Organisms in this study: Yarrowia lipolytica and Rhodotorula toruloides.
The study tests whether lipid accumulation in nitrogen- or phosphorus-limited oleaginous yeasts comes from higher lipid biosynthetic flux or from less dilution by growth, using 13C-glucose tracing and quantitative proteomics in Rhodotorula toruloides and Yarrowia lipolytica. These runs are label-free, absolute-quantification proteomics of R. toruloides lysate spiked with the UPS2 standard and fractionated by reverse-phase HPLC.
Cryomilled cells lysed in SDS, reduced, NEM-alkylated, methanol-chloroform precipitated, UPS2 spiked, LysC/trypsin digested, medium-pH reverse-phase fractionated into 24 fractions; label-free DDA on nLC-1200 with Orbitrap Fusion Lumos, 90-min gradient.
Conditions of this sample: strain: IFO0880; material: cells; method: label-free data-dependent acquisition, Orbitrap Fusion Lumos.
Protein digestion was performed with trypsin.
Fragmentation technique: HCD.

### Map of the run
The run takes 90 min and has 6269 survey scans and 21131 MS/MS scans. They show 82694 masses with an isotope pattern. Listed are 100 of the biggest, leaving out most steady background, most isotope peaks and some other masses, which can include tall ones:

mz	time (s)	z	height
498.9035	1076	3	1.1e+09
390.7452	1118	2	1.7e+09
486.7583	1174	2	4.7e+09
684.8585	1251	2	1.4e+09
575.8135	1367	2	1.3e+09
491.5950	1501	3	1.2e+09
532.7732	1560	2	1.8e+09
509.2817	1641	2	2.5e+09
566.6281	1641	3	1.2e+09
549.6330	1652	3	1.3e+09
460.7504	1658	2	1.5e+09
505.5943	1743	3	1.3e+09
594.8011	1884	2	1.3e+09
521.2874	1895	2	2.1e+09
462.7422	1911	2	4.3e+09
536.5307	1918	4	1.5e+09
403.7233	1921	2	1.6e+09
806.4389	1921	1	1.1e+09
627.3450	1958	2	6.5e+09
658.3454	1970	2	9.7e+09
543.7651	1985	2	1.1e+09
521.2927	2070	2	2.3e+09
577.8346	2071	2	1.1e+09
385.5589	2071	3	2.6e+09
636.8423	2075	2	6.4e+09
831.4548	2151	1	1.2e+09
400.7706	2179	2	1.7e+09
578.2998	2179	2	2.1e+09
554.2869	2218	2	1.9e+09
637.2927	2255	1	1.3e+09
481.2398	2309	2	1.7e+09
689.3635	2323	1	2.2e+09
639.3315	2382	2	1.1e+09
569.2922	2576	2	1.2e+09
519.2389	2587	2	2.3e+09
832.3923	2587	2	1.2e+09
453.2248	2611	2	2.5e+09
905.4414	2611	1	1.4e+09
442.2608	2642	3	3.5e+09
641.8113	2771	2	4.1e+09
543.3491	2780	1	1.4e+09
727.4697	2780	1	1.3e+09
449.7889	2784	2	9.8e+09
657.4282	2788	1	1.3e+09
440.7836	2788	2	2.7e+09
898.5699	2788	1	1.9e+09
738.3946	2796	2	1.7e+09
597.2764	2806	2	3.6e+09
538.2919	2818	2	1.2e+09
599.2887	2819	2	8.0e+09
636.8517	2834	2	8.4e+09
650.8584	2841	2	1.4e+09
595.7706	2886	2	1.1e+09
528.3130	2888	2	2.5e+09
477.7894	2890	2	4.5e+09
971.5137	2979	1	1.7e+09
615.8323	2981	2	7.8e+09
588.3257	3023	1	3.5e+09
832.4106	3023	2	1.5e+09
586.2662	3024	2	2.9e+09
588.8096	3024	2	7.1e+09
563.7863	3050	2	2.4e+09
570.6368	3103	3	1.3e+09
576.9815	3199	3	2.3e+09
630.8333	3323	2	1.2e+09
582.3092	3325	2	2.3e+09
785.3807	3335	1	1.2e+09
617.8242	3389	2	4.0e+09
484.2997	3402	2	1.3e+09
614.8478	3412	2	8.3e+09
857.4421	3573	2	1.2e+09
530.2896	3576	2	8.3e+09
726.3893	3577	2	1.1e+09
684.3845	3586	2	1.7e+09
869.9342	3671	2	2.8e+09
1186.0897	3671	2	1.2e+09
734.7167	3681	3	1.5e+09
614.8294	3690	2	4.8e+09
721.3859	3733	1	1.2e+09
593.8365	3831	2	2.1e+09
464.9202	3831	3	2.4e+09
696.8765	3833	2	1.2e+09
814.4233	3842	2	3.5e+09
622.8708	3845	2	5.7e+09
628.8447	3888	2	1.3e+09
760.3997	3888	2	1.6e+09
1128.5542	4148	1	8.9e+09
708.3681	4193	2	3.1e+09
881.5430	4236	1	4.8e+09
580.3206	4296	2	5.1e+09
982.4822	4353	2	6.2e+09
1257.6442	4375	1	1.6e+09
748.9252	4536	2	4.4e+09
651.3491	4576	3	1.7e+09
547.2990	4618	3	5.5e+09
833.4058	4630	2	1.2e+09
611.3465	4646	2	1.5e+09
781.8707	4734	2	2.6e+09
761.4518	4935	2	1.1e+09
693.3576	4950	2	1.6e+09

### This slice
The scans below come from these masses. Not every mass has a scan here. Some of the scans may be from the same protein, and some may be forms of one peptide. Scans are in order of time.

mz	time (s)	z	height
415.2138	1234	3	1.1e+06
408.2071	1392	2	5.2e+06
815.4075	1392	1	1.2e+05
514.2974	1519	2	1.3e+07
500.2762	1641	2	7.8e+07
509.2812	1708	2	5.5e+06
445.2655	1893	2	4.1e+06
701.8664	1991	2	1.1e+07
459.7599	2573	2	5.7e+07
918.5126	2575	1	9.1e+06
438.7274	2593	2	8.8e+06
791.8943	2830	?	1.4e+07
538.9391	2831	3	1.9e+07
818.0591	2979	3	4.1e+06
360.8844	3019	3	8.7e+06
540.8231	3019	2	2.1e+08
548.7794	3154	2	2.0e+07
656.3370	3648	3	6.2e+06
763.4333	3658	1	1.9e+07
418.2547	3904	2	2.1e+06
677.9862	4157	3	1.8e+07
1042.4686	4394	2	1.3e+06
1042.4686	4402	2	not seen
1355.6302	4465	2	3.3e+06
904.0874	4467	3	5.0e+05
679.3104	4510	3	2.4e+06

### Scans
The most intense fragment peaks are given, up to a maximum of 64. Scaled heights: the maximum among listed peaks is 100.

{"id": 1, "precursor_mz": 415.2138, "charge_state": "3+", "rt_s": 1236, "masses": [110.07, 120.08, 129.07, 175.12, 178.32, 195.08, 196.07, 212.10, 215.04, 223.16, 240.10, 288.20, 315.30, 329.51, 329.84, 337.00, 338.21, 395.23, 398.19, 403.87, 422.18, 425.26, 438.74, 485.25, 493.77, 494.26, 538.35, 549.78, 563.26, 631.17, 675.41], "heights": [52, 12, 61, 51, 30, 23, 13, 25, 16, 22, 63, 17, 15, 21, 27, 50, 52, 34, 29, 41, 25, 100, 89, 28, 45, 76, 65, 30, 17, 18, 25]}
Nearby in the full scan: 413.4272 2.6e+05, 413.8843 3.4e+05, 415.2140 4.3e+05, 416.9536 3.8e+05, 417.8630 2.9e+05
Ion assignments:
  175.12 y1
  288.20 y2
  425.26 y3
  538.35 y4
  675.41 y5
  338.21 y5++
  395.23 y6++
  438.74 y7++
  240.10 b2
  493.77 y8-H2O++
  494.26 y8-NH3++
  212.10 a2
  110.07 imm. H
Rank 1: [-17.0265]-QQQSNHIHIR, near certain, 99%
From: Rab escort protein (Rt10032_c01g0597, A0A511K8C8)

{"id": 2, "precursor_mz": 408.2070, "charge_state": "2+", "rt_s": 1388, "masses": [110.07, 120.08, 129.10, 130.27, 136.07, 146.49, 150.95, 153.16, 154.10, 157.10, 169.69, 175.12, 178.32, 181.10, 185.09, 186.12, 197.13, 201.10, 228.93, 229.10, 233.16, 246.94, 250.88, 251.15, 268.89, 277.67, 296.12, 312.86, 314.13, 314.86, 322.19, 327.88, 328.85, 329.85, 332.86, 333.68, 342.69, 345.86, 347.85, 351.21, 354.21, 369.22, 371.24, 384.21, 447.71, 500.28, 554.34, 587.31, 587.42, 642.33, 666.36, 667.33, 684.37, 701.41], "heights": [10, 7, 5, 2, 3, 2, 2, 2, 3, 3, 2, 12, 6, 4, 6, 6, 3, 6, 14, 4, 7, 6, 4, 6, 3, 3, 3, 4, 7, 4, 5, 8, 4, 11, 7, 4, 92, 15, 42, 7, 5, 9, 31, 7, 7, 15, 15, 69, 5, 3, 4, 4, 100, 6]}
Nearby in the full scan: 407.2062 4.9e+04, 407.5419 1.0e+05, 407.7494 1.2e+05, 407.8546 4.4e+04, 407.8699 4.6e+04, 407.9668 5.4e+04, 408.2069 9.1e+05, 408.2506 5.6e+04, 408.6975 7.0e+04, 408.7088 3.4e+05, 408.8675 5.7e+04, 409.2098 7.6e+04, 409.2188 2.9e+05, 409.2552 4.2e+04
Ion assignments:
  175.12 y1
  371.24 y3
  500.28 y4
  587.31 y5
  684.37 y6
  342.69 y6++
  229.10 b2
  354.21 y3-NH3
  666.36 y6-H2O
  333.68 y6-H2O++
  201.10 a2
  157.10 int(PS-CO)
  185.09 int(PS)
  197.13 int(PV)
  296.12 int(PSE-H2O)
  314.13 int(PSE)
Rank 1: MPSEPVR, near certain, 99%
From: FGENESH: predicted gene_10.144 protein (FGENESH: predicted gene_10.144, A0A0K3CQI0)

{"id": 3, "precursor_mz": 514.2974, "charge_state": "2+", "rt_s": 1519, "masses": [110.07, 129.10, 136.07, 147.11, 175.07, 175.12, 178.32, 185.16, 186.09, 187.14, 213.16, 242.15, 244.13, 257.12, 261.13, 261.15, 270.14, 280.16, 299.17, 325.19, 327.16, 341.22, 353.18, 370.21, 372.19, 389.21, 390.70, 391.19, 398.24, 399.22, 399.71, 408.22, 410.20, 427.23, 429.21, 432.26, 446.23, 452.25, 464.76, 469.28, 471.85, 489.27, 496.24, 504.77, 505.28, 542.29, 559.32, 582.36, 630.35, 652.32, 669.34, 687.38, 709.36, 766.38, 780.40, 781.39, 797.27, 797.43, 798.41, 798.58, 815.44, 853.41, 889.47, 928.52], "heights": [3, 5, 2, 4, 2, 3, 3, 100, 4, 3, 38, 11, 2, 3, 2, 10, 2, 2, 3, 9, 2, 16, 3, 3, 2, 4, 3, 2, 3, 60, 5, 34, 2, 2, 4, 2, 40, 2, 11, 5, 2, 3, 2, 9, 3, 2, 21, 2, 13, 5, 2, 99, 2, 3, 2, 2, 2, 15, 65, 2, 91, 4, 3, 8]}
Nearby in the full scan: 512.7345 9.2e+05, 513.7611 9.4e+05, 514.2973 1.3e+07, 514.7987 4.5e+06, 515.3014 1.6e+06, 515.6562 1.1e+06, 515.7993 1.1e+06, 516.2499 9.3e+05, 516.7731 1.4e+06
Ion assignments:
  147.11 y1
  261.15 y2
  389.21 y3
  446.23 y4
  559.32 y5
  280.16 y5++
  630.35 y6
  687.38 y7
  815.44 y8
  408.22 y8++
  928.52 y9
  464.76 y9++
  213.16 b2
  341.22 b3
  398.24 b4
  469.28 b5
  582.36 b6
  129.10 y1-H2O
  244.13 y2-NH3
  372.19 y3-NH3
  429.21 y4-NH3
  542.29 y5-NH3
  798.41 y8-NH3
  399.71 y8-NH3++
  452.25 b5-NH3
  185.16 a2
  186.09 int(QG)
  242.15 int(IQ)
  257.12 int(QGA)
  299.17 int(IQG)
  370.21 int(IQGA)
Rank 1: VIQGALGQNK, near certain, 99%
From: BY PROTMAP: gi|472582699|gb|EMS20377.1| DNA repair protein rad5 [Rhodosporidium toruloides NP11] gi|647398979|emb|CDR43343.1| RHTO0S08e00232g1_1 [Rhodosporidium toruloides] (FGENESH: predicted gene_5.262, A0A0K3CI20)

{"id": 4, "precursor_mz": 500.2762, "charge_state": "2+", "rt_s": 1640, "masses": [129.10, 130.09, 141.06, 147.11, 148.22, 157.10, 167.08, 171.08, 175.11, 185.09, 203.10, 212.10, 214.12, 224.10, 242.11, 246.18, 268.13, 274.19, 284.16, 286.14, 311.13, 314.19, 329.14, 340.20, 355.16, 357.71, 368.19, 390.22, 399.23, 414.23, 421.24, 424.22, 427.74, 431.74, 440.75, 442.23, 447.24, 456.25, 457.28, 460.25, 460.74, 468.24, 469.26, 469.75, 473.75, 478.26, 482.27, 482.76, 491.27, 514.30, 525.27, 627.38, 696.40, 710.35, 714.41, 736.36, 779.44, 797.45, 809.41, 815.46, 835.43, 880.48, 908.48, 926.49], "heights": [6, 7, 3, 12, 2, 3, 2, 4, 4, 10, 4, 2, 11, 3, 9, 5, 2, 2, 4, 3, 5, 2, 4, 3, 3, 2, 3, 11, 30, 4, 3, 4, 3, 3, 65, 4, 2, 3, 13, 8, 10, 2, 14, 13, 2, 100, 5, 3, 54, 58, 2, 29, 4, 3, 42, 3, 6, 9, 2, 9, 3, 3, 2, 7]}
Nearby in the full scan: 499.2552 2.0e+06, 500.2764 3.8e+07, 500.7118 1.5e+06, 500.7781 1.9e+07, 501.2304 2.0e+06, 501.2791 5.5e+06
Ion assignments:
  147.11 y1
  246.18 y2
  457.28 y4
  514.30 y5
  627.38 y6
  314.19 y6++
  714.41 y7
  357.71 y7++
  797.45 y8
  399.23 y8++
  203.10 b2
  286.14 b3
  129.10 y1-H2O
  130.09 y1-NH3
  696.40 y7-H2O
  779.44 y8-H2O
  390.22 y8-H2O++
  880.48 y9-H2O
  440.75 y9-H2O++
  185.09 b2-H2O
  268.13 b3-H2O
  355.16 b4-H2O
  468.24 b5-H2O
  525.27 b6-H2O
  736.36 b8-H2O
  835.43 b9-H2O
  175.11 a2
  491.27 parent-H2O++
  171.08 int(T[-18.0106]S)
  212.10 int(PN)
  214.12 int(NV)
  284.16 int(T[-18.0106]SL)
  368.19 int(GPNV)
Rank 1: TTT[-18.0106]SLGPNVK, likely, 70% / TT[-18.0106]TSLGPNVK, long shot, 15% / none of these, long shot, 15%
From: Ribosomal protein S11-domain containing protein (AAT19DRAFT_9265, A0A2T0AJK2)

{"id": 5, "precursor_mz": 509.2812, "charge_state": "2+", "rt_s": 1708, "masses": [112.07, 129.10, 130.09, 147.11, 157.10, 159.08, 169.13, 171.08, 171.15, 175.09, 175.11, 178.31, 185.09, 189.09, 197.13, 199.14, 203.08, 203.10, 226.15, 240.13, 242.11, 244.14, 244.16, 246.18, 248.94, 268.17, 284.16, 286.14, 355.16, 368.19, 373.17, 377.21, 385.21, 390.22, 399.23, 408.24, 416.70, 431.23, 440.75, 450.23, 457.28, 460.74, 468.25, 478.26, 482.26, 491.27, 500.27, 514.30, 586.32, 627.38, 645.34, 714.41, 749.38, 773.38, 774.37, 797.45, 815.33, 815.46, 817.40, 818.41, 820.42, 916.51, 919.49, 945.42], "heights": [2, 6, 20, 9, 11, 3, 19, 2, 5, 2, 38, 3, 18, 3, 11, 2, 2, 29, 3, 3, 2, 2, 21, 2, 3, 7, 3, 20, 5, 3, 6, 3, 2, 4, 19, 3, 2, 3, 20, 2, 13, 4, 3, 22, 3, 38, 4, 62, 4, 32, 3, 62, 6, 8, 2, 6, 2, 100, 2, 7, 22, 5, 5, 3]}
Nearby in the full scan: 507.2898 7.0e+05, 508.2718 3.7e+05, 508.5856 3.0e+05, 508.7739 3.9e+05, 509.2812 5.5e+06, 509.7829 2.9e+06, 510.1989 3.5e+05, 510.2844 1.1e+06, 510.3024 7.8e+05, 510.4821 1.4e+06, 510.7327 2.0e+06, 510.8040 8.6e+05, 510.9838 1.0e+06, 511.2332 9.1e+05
Ion assignments:
  147.11 y1
  246.18 y2
  457.28 y4
  514.30 y5
  627.38 y6
  714.41 y7
  815.46 y8
  408.24 y8++
  916.51 y9
  203.10 b2
  129.10 y1-H2O
  130.09 y1-NH3
  797.45 y8-H2O
  399.23 y8-H2O++
  185.09 b2-H2O
  286.14 b3-H2O
  373.17 b4-H2O
  175.11 a2
  500.27 parent-H2O++
  171.08 int(TS-H2O)
  189.09 int(TS)
  268.17 int(LGP)
  368.19 int(GPNV)
Rank 1: TTTSLGPNVK, near certain, 99%
From: Ribosomal protein S11-domain containing protein (AAT19DRAFT_9265, A0A2T0AJK2)

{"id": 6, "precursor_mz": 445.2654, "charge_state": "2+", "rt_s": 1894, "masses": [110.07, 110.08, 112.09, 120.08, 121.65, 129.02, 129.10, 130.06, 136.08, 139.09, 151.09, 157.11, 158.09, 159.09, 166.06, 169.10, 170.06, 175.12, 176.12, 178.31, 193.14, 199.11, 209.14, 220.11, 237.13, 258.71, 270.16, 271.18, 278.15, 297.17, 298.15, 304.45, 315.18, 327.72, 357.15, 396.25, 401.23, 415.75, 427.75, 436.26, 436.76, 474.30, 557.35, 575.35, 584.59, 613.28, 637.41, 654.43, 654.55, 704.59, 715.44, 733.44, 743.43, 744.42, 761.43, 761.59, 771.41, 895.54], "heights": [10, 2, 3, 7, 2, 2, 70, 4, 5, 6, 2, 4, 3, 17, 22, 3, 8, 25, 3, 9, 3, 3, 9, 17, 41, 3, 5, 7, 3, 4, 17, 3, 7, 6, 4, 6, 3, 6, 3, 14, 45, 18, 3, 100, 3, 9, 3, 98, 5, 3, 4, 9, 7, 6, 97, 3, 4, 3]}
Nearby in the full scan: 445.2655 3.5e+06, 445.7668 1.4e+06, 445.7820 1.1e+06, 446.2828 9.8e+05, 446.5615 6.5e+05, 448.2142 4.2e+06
Ion assignments:
  175.12 y1
  474.30 y4
  575.35 y5
  761.43 y6
  315.18 b2
  157.11 y1-H2O
  158.09 y1-NH3
  271.18 y2-NH3
  297.17 b2-H2O
  298.15 b2-NH3
  436.26 parent-H2O++
  436.76 parent-NH3++
  112.09 imm. R-NH3
  159.09 imm. W
  176.12 y1 iso1
Rank 1: KWTSVIR, likely, 70% / none of these, long shot, 30%
From: Nuclear distribution protein PAC1 (PAC1, A0A511KGR0), if the peptide is right

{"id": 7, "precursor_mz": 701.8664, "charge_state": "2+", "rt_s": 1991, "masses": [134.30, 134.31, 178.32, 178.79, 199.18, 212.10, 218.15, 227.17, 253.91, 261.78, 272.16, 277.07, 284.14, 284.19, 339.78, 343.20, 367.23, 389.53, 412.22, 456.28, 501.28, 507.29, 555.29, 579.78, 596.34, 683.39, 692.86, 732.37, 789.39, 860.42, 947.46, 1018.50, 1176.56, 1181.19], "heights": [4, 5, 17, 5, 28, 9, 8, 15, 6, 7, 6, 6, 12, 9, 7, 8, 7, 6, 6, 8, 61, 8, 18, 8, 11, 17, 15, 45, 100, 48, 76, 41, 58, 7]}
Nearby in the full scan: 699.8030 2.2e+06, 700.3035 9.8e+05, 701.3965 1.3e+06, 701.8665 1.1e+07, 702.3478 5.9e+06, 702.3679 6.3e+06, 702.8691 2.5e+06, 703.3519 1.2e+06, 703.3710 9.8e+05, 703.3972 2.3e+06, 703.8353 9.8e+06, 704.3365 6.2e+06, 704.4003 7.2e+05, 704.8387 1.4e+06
Ion assignments:
  732.37 y8
  789.39 y9
  860.42 y10
  947.46 y11
  1018.50 y12
  1176.56 y14
  227.17 b2
  456.28 b5
  579.78 y14-H2O++
  596.34 b7-H2O
  199.18 a2
  692.86 parent-H2O++
  272.16 int(LGT)
  343.20 int(LGTA)
Rank 1: LLGTASAGPASASSGR, very likely, 90%
From: Uncharacterized protein (FGENESH: predicted gene_6.230, A0A0K3CFU9)

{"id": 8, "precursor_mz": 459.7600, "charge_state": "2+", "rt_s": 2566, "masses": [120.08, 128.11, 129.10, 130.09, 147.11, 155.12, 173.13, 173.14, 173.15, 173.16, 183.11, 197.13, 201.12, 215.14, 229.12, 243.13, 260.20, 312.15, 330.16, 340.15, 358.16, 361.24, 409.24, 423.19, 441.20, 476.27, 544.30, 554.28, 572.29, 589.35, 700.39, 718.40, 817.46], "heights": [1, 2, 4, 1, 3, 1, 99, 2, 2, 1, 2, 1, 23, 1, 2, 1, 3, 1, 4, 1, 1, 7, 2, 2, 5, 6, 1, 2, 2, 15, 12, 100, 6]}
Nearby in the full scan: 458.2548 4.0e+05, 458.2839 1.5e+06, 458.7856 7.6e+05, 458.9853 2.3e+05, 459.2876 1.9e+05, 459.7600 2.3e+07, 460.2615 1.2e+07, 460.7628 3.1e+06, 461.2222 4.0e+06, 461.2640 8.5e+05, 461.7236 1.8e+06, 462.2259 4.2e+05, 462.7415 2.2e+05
Ion assignments:
  147.11 y1
  260.20 y2
  361.24 y3
  476.27 y4
  589.35 y5
  718.40 y6
  817.46 y7
  409.24 y7++
  201.12 b2
  330.16 b3
  129.10 y1-H2O
  130.09 y1-NH3
  700.39 y6-H2O
  183.11 b2-H2O
  312.15 b3-H2O
  173.13 a2
  197.13 int(TL-H2O)
  215.14 int(TL)
  229.12 int(VE)
  243.13 int(EL)
  340.15 int(ELD-H2O)
  358.16 int(ELD)
Rank 1: TVELDTLK, near certain, 99%
From: BY PROTMAP: gi|472586323|gb|EMS23851.1| protein of DUF0538 family [Rhodosporidium toruloides NP11] gi|647397590|emb|CDR40738.1| RHTO0S05e06788g1_1 [Rhodosporidium toruloides] (FGENESH: predicted gene_12.138, A0A0K3CN45)

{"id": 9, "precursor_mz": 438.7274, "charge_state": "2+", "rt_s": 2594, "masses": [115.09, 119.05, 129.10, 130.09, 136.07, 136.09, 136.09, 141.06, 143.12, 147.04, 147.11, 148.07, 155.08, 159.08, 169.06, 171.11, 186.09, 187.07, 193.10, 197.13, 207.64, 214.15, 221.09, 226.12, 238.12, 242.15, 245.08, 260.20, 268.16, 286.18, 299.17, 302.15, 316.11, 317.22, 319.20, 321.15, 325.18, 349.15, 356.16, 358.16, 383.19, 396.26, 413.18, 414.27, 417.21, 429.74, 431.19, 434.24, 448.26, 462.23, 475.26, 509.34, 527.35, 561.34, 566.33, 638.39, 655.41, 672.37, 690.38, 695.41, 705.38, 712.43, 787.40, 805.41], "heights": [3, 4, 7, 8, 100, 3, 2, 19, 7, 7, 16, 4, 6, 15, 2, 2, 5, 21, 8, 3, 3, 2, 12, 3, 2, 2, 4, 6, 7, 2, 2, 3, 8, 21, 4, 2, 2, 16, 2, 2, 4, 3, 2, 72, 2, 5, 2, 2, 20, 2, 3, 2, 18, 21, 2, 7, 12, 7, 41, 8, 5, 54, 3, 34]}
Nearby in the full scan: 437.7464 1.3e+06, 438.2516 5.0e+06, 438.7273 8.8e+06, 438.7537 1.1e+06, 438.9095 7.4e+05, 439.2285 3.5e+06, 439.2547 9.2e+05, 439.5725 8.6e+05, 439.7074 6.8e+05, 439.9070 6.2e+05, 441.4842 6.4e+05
Ion assignments:
  147.11 y1
  260.20 y2
  317.22 y3
  448.26 y4
  561.34 y5
  690.38 y6
  805.41 y7
  187.07 b2
  316.11 b3
  129.10 y1-H2O
  130.09 y1-NH3
  672.37 y6-H2O
  787.40 y7-H2O
  169.06 b2-H2O
  159.08 a2
  302.15 int(LMG)
  358.16 int(DEL)
  431.19 int(ELMG)
Rank 1: ADELMGIK, near certain, 99%
From: Uncharacterized protein (FGENESH: predicted gene_5.26, A0A0K3CDJ0)

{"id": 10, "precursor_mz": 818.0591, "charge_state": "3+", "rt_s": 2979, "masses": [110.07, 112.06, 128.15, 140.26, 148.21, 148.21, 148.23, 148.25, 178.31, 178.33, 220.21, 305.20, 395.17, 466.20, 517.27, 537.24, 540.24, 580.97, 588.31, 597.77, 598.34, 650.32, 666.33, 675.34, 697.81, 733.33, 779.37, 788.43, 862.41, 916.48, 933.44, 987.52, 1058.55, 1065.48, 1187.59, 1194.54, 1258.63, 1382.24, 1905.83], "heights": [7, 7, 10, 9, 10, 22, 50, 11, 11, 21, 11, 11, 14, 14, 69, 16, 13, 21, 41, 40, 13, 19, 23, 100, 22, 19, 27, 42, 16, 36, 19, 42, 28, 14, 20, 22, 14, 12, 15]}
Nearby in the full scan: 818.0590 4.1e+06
Ion assignments:
  517.27 y5
  588.31 y6
  675.34 y7
  788.43 y8
  916.48 y9
  987.52 y10
  1058.55 y11
  1187.59 y12
  1258.63 y13
  395.17 b4
  466.20 b5
  537.24 b6
  650.32 b7
  779.37 b8
  1065.48 b11
  1194.54 b12
  597.77 b12++
  697.81 b14++
  733.33 b15++
  862.41 b9-H2O
  933.44 b10-H2O
  110.07 imm. H
Rank 1: DAHAAAIETANEAEAAQLSAPSGTR, near certain, 99%
From: BY PROTMAP: gi|472587746|gb|EMS25242.1| zinc finger, RING-type domain containing protein [Rhodosporidium toruloides NP11] gi|647398806|emb|CDR43040.1| RHTO0S07e07118g1_1 [Rhodosporidium toruloides] (FGENESH: predicted gene_7.226, A0A0K3CHL8)

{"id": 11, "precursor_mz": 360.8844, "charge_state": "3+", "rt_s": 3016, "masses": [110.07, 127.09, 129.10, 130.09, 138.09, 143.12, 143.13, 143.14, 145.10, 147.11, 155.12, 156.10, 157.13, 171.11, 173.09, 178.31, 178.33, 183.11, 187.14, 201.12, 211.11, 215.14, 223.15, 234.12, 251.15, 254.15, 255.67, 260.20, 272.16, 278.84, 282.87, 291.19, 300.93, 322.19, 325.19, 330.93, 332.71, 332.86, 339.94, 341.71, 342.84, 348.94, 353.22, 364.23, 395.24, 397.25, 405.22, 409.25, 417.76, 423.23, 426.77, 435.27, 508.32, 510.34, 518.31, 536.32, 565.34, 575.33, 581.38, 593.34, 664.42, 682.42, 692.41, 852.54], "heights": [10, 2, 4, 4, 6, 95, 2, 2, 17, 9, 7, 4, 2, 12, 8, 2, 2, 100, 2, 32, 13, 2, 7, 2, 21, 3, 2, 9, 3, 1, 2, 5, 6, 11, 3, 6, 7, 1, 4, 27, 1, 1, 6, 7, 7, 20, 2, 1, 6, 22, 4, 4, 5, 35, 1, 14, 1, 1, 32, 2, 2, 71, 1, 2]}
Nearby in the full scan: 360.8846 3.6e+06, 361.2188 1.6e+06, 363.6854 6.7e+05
Ion assignments:
  147.11 y1
  260.20 y2
  397.25 y3
  510.34 y4
  255.67 y4++
  581.38 y5
  291.19 y5++
  682.42 y6
  341.71 y6++
  426.77 y8++
  129.10 y1-H2O
  130.09 y1-NH3
  664.42 y6-H2O
  332.71 y6-H2O++
  417.76 y8-H2O++
  211.11 b2-H2O
  201.12 a2
  143.12 int(GI-CO)
  145.10 int(TA-CO)
  171.11 int(GI)
  173.09 int(TA)
  187.14 int(IT-CO)
  215.14 int(IT)
  223.15 int(LH-CO)
  251.15 int(LH)
  254.15 int(GIT-H2O)
  272.16 int(GIT)
  322.19 int(ALH)
  364.23 int(LHI)
  423.23 int(TALH)
  435.27 int(ALHI)
  110.07 imm. H
Rank 1: EVGITALHIK, near certain, 99%
From: Ribosomal protein S11-domain containing protein (AAT19DRAFT_9265, A0A2T0AJK2)

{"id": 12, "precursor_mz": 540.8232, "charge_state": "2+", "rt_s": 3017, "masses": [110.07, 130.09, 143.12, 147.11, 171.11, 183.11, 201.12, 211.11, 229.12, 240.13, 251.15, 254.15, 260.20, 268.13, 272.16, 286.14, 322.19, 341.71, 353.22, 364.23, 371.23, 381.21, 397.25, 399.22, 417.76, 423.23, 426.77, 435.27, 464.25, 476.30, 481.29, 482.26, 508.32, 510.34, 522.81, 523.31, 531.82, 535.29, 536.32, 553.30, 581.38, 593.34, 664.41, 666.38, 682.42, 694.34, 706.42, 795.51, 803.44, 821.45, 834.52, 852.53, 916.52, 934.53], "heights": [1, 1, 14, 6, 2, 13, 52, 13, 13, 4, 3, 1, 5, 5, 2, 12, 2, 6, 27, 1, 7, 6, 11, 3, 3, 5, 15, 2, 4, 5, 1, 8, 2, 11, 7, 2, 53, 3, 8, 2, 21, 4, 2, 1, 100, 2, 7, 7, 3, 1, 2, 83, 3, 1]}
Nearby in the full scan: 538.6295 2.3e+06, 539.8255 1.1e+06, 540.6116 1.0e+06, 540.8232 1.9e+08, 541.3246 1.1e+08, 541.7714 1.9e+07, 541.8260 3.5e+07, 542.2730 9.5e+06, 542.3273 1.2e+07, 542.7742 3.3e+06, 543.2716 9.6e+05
Same neutral mass as scan 11, in a different charge state and at about the same time. The peaks in common include scan 11's y1, y2, y3, y4, y5, y6, y6++ and y8++.
Ion assignments:
  147.11 y1
  260.20 y2
  397.25 y3
  510.34 y4
  581.38 y5
  682.42 y6
  341.71 y6++
  795.51 y7
  852.53 y8
  426.77 y8++
  476.30 y9++
  229.12 b2
  286.14 b3
  399.22 b4
  821.45 b8
  934.53 b9
  130.09 y1-NH3
  664.41 y6-H2O
  834.52 y8-H2O
  417.76 y8-H2O++
  211.11 b2-H2O
  268.13 b3-H2O
  381.21 b4-H2O
  482.26 b5-H2O
  553.30 b6-H2O
  666.38 b7-H2O
  803.44 b8-H2O
  916.52 b9-H2O
  201.12 a2
  371.23 a4
  531.82 parent-H2O++
  143.12 int(GI-CO)
  171.11 int(GI)
  251.15 int(LH)
  254.15 int(GIT-H2O)
  272.16 int(GIT)
  322.19 int(ALH)
  364.23 int(LHI)
  423.23 int(TALH)
  435.27 int(ALHI)
  110.07 imm. H
Rank 1: EVGITALHIK, near certain, 99%
From: Ribosomal protein S11-domain containing protein (AAT19DRAFT_9265, A0A2T0AJK2)

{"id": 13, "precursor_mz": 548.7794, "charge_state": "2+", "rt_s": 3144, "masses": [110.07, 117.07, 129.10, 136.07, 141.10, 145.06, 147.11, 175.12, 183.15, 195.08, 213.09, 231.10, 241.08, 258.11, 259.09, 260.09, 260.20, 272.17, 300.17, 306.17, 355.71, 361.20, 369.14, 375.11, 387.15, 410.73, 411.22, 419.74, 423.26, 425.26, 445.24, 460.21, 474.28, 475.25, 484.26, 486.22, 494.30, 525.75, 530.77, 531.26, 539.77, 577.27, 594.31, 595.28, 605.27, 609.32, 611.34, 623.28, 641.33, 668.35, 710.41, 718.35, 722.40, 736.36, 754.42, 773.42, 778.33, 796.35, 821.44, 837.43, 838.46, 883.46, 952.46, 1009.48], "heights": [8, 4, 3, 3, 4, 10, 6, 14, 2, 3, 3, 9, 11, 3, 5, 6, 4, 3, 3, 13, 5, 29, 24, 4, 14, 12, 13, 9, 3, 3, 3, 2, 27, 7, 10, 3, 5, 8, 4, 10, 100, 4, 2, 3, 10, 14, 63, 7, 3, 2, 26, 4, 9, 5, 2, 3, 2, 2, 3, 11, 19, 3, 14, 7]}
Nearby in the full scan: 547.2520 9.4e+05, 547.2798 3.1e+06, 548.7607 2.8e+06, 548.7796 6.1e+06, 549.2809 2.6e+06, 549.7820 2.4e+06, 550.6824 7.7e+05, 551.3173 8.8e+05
Ion assignments: none made
Rank 1: no confident match

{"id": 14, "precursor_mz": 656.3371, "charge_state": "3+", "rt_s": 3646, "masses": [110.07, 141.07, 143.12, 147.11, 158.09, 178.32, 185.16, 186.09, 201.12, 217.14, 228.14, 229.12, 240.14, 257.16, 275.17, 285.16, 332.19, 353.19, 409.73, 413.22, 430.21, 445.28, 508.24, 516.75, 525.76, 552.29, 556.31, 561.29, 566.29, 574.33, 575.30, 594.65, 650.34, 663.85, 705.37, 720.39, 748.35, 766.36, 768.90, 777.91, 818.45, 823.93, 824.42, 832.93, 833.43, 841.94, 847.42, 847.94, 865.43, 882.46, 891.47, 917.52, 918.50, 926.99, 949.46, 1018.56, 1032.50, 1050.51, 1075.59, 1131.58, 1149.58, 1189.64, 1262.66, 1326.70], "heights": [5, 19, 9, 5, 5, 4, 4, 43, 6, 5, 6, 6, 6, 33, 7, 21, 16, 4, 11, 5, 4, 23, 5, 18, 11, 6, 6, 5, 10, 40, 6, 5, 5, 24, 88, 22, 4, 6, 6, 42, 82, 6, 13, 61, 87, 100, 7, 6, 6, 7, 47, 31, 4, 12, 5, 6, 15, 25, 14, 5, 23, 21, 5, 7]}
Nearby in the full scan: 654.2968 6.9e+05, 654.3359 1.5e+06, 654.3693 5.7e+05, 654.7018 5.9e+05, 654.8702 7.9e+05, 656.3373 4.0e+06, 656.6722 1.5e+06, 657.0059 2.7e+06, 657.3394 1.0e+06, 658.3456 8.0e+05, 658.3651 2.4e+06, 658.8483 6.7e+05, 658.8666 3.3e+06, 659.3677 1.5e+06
Ion assignments:
  147.11 y1
  275.17 y3
  332.19 y4
  445.28 y5
  574.33 y6
  705.37 y7
  353.19 y7++
  818.45 y8
  409.73 y8++
  917.52 y9
  1018.56 y10
  1075.59 y11
  1189.64 y12
  1326.70 y13
  663.85 y13++
  720.39 y14++
  777.91 y15++
  841.94 y16++
  891.47 y17++
  594.65 y17+++
  926.99 y18++
  186.09 b3
  285.16 b4
  413.22 b5
  949.46 b10
  1050.51 b11
  525.76 b11++
  1149.58 b12
  575.30 b12++
  1262.66 b13
  201.12 y2-NH3
  257.16 y3-H2O
  556.31 y6-H2O
  768.90 y15-H2O++
  832.93 y16-H2O++
  833.43 y16-NH3++
  882.46 y17-H2O++
  1032.50 b11-H2O
  516.75 b11-H2O++
  1131.58 b12-H2O
  566.29 b12-H2O++
  158.09 a3
  650.34 parent-H2O+++
  228.14 int(VQ)
  229.12 int(DI)
  110.07 imm. H
Rank 1: GGAVQDIHNGTVLMELGGAK, near certain, 99%
From: Nuclear distribution protein PAC1 (PAC1, A0A511KGR0)

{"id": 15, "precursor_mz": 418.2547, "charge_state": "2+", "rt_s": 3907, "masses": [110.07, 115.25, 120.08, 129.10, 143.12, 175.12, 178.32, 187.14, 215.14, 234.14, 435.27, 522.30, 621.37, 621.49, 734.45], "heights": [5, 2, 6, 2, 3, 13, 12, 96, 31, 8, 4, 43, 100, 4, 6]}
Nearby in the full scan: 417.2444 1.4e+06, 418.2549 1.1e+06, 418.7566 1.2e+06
Ion assignments:
  175.12 y1
  435.27 y3
  522.30 y4
  621.37 y5
  734.45 y6
  215.14 b2
  187.14 a2
  120.08 imm. F
Rank 1: TLVSLFR, very likely, 85% / TLFSLVR, long shot, 10%
From: Rieske domain-containing protein (FGENESH: predicted gene_7.240, A0A0K3CE28)

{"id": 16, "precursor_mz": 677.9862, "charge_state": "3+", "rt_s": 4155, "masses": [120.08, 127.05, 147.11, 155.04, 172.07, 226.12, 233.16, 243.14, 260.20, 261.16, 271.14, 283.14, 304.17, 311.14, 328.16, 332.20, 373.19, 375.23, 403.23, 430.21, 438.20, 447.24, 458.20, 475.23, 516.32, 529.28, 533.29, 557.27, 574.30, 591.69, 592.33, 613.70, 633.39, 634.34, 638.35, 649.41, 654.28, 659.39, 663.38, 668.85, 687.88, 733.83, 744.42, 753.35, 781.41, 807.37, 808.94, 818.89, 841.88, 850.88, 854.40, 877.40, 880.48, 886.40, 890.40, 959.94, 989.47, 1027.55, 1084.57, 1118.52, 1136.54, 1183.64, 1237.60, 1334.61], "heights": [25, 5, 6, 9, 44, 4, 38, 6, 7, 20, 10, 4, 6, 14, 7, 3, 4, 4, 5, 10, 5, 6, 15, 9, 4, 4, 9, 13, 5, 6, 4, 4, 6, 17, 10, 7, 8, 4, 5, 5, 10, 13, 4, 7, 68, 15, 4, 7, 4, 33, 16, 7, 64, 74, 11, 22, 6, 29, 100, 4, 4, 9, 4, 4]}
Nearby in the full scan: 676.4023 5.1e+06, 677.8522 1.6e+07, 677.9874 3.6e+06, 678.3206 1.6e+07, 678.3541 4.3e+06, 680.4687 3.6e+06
Ion assignments:
  147.11 y1
  438.20 y4
  654.28 y6
  753.35 y7
  890.40 y8
  989.47 y9
  1136.54 y10
  1237.60 y11
  733.83 y13++
  807.37 y14++
  850.88 y15++
  886.40 y16++
  959.94 y17++
  261.16 b2
  332.20 b3
  1118.52 y10-H2O
  1334.61 y12-H2O
  818.89 y15-CH4SO++
  841.88 y15-H2O++
  854.40 y16-CH4SO++
  877.40 y16-H2O++
  233.16 a2
  120.08 imm. F
Rank 1: IFASFNDTFVHVTDM[+15.9949]SGK, near certain, 99%
From: Ribosomal protein S11-domain containing protein (AAT19DRAFT_9265, A0A2T0AJK2)

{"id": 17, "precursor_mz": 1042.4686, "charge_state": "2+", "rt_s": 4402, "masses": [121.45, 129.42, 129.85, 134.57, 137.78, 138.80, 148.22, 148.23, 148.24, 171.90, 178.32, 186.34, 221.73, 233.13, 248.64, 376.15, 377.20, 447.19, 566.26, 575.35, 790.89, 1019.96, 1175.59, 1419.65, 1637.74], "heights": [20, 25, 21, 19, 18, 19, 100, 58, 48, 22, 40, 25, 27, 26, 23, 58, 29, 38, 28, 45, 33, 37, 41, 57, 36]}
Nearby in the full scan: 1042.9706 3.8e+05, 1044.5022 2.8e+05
Ion assignments:
  377.20 y3
  575.35 y5
  1175.59 y11
  1419.65 y13
  1637.74 y15
  376.15 b3
  447.19 b4
  233.13 a2
Rank 1: PYDAFADEGADEEVVVETK, very likely, 90%
From: Rab escort protein (Rt10032_c01g0597, A0A511K8C8)

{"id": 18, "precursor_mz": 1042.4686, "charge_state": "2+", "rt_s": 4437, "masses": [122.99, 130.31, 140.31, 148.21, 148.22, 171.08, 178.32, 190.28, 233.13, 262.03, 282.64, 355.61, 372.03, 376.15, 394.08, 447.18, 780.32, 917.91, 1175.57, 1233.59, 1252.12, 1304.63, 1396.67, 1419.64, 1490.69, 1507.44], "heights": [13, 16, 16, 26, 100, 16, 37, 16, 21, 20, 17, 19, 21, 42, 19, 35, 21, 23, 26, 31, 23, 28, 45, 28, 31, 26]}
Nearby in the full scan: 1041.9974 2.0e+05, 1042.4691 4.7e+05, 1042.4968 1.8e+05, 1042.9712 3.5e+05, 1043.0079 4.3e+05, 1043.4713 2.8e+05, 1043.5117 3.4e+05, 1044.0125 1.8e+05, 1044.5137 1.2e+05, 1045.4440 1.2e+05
The same precursor as scan 17. Recurring here: scan 17's b3, b4, y11 and y13.
Ion assignments:
  1175.57 y11
  1304.63 y12
  1419.64 y13
  1490.69 y14
  376.15 b3
  447.18 b4
  780.32 b7
  233.13 a2
Rank 1: PYDAFADEGADEEVVVETK, very likely, 90%
From: Rab escort protein (Rt10032_c01g0597, A0A511K8C8)

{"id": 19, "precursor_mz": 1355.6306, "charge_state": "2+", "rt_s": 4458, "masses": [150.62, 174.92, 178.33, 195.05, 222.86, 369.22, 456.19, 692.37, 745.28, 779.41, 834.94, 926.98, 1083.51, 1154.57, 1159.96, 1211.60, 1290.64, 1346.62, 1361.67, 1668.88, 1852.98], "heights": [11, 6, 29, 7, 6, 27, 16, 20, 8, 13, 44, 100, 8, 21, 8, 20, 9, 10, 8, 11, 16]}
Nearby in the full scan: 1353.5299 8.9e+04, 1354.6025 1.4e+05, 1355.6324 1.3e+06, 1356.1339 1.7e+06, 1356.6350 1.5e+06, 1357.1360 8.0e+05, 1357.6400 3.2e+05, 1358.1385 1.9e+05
Ion assignments:
  369.22 y3
  692.37 y6
  779.41 y7
  1290.64 y12
  1361.67 y13
  1668.88 y16
  834.94 y16++
  1852.98 y18
  926.98 y18++
  1154.57 y22++
  1211.60 y23++
  1346.62 parent-H2O++
  456.19 int(PWGD)
Rank 1: [+42.0106]-MDNPWGDPSPPLASHSSISPPEPPR, very likely, 90%
From: Uncharacterized protein (FGENESH: predicted gene_5.26, A0A0K3CDJ0)

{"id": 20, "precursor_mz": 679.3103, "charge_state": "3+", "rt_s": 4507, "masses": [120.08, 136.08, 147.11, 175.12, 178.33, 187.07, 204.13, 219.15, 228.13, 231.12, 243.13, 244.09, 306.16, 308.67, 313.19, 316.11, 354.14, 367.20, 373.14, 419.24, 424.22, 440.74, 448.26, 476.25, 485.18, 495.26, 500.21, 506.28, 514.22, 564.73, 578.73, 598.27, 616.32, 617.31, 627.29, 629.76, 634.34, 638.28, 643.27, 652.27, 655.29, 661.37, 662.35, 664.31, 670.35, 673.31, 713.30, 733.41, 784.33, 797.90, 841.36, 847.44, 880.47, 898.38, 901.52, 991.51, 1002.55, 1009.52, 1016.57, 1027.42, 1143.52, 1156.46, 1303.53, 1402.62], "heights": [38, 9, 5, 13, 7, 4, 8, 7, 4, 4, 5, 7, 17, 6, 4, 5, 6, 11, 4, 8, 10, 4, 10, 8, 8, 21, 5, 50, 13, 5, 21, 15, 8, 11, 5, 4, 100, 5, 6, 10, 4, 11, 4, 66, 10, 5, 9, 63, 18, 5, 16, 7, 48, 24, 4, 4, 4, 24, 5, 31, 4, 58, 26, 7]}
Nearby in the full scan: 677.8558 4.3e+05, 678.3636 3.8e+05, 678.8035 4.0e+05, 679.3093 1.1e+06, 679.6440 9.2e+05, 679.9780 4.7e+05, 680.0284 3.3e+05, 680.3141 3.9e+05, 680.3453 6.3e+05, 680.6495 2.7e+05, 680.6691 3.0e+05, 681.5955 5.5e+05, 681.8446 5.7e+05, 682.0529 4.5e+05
Ion assignments:
  175.12 y1
  306.16 y2
  419.24 y3
  506.28 y4
  634.34 y5
  733.41 y6
  367.20 y6++
  880.47 y7
  440.74 y7++
  1009.52 y8
  354.14 b3
  485.18 b4
  598.27 b5
  713.30 b6
  784.33 b7
  841.36 b8
  898.38 b9
  1027.42 b10
  514.22 b10++
  1156.46 b11
  578.73 b11++
  1303.53 b12
  652.27 b12++
  616.32 y5-H2O
  617.31 y5-NH3
  308.67 y5-H2O++
  991.51 y8-H2O
  643.27 b12-H2O++
  673.31 parent-H2O+++
  187.07 int(DA)
  228.13 int(VQ)
  244.09 int(DAG)
  316.11 int(GEE)
  373.14 int(GGEE)
  120.08 imm. F
Rank 1: SEHMIDAGGEEFVQSLMR, near certain, 99%
From: FGENESH: predicted gene_11.16 protein (FGENESH: predicted gene_11.16, A0A0K3CJ15)

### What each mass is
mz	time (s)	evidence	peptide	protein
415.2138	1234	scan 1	[-17.0265]-QQQSNHIHIR	Rab escort protein (A0A511K8C8)
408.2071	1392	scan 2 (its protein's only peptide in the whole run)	MPSEPVR	FGENESH: predicted gene_10.144 protein (A0A0K3CQI0) (rests on one peptide)
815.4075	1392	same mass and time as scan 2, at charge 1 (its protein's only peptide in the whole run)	MPSEPVR	FGENESH: predicted gene_10.144 protein (A0A0K3CQI0) (rests on one peptide)
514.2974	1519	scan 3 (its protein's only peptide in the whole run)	VIQGALGQNK	BY PROTMAP: gi|472582699|gb|EMS20377.1| DNA repair protein rad5 [Rhodosporidium toruloides NP11] gi|647398979|emb|CDR43343.1| RHTO0S08e00232g1_1 [Rhodosporidium toruloides] (A0A0K3CI20) (rests on one peptide)
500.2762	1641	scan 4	TTT[-18.0106]SLGPNVK (site uncertain)	Ribosomal protein S11-domain containing protein (A0A2T0AJK2)
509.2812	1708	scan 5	TTTSLGPNVK	Ribosomal protein S11-domain containing protein (A0A2T0AJK2)
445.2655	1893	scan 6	KWTSVIR (uncertain)	PAC1, if the peptide is right
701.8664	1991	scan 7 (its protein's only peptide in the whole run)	LLGTASAGPASASSGR	Uncharacterized protein (A0A0K3CFU9) (rests on one peptide)
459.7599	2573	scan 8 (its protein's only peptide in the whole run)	TVELDTLK	BY PROTMAP: gi|472586323|gb|EMS23851.1| protein of DUF0538 family [Rhodosporidium toruloides NP11] gi|647397590|emb|CDR40738.1| RHTO0S05e06788g1_1 [Rhodosporidium toruloides] (A0A0K3CN45) (rests on one peptide)
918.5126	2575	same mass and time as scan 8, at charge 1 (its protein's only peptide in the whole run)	TVELDTLK	BY PROTMAP: gi|472586323|gb|EMS23851.1| protein of DUF0538 family [Rhodosporidium toruloides NP11] gi|647397590|emb|CDR40738.1| RHTO0S05e06788g1_1 [Rhodosporidium toruloides] (A0A0K3CN45) (rests on one peptide)
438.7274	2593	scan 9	ADELMGIK	Uncharacterized protein (A0A0K3CDJ0)
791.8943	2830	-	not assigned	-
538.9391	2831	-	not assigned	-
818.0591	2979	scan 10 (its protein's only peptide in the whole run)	DAHAAAIETANEAEAAQLSAPSGTR	BY PROTMAP: gi|472587746|gb|EMS25242.1| zinc finger, RING-type domain containing protein [Rhodosporidium toruloides NP11] gi|647398806|emb|CDR43040.1| RHTO0S07e07118g1_1 [Rhodosporidium toruloides] (A0A0K3CHL8) (rests on one peptide)
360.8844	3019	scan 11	EVGITALHIK	Ribosomal protein S11-domain containing protein (A0A2T0AJK2)
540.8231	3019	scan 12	EVGITALHIK	Ribosomal protein S11-domain containing protein (A0A2T0AJK2)
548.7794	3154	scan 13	not assigned	-
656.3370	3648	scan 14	GGAVQDIHNGTVLMELGGAK	PAC1
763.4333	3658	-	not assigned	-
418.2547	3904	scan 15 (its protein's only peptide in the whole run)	TLVSLFR	Rieske domain-containing protein (A0A0K3CE28) (rests on one peptide)
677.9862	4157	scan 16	IFASFNDTFVHVTDM[+15.9949]SGK	Ribosomal protein S11-domain containing protein (A0A2T0AJK2)
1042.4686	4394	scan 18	PYDAFADEGADEEVVVETK	Rab escort protein (A0A511K8C8)
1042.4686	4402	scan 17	PYDAFADEGADEEVVVETK	Rab escort protein (A0A511K8C8)
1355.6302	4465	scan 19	[+42.0106]-MDNPWGDPSPPLASHSSISPPEPPR	Uncharacterized protein (A0A0K3CDJ0)
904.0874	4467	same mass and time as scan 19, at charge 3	[+42.0106]-MDNPWGDPSPPLASHSSISPPEPPR	Uncharacterized protein (A0A0K3CDJ0)
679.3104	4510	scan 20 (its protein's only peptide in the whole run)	SEHMIDAGGEEFVQSLMR	FGENESH: predicted gene_11.16 protein (A0A0K3CJ15) (rests on one peptide)

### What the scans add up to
- Scans 1, 17 and 18: 2 peptides of Rab escort protein (Rt10032_c01g0597, A0A511K8C8). These scans cover residues 410-428 and 432-441 of its 519 residues.
- Scans 4, 5, 11, 12 and 16: 3 peptides of Ribosomal protein S11-domain containing protein (AAT19DRAFT_9265, A0A2T0AJK2). These scans cover residues 12-21, 66-83 and 120-129 of its 184 residues.
- Scans 9 and 19: 2 peptides of Uncharacterized protein (FGENESH: predicted gene_5.26, A0A0K3CDJ0). These scans cover residues 1-25 and 400-407 of its 497 residues.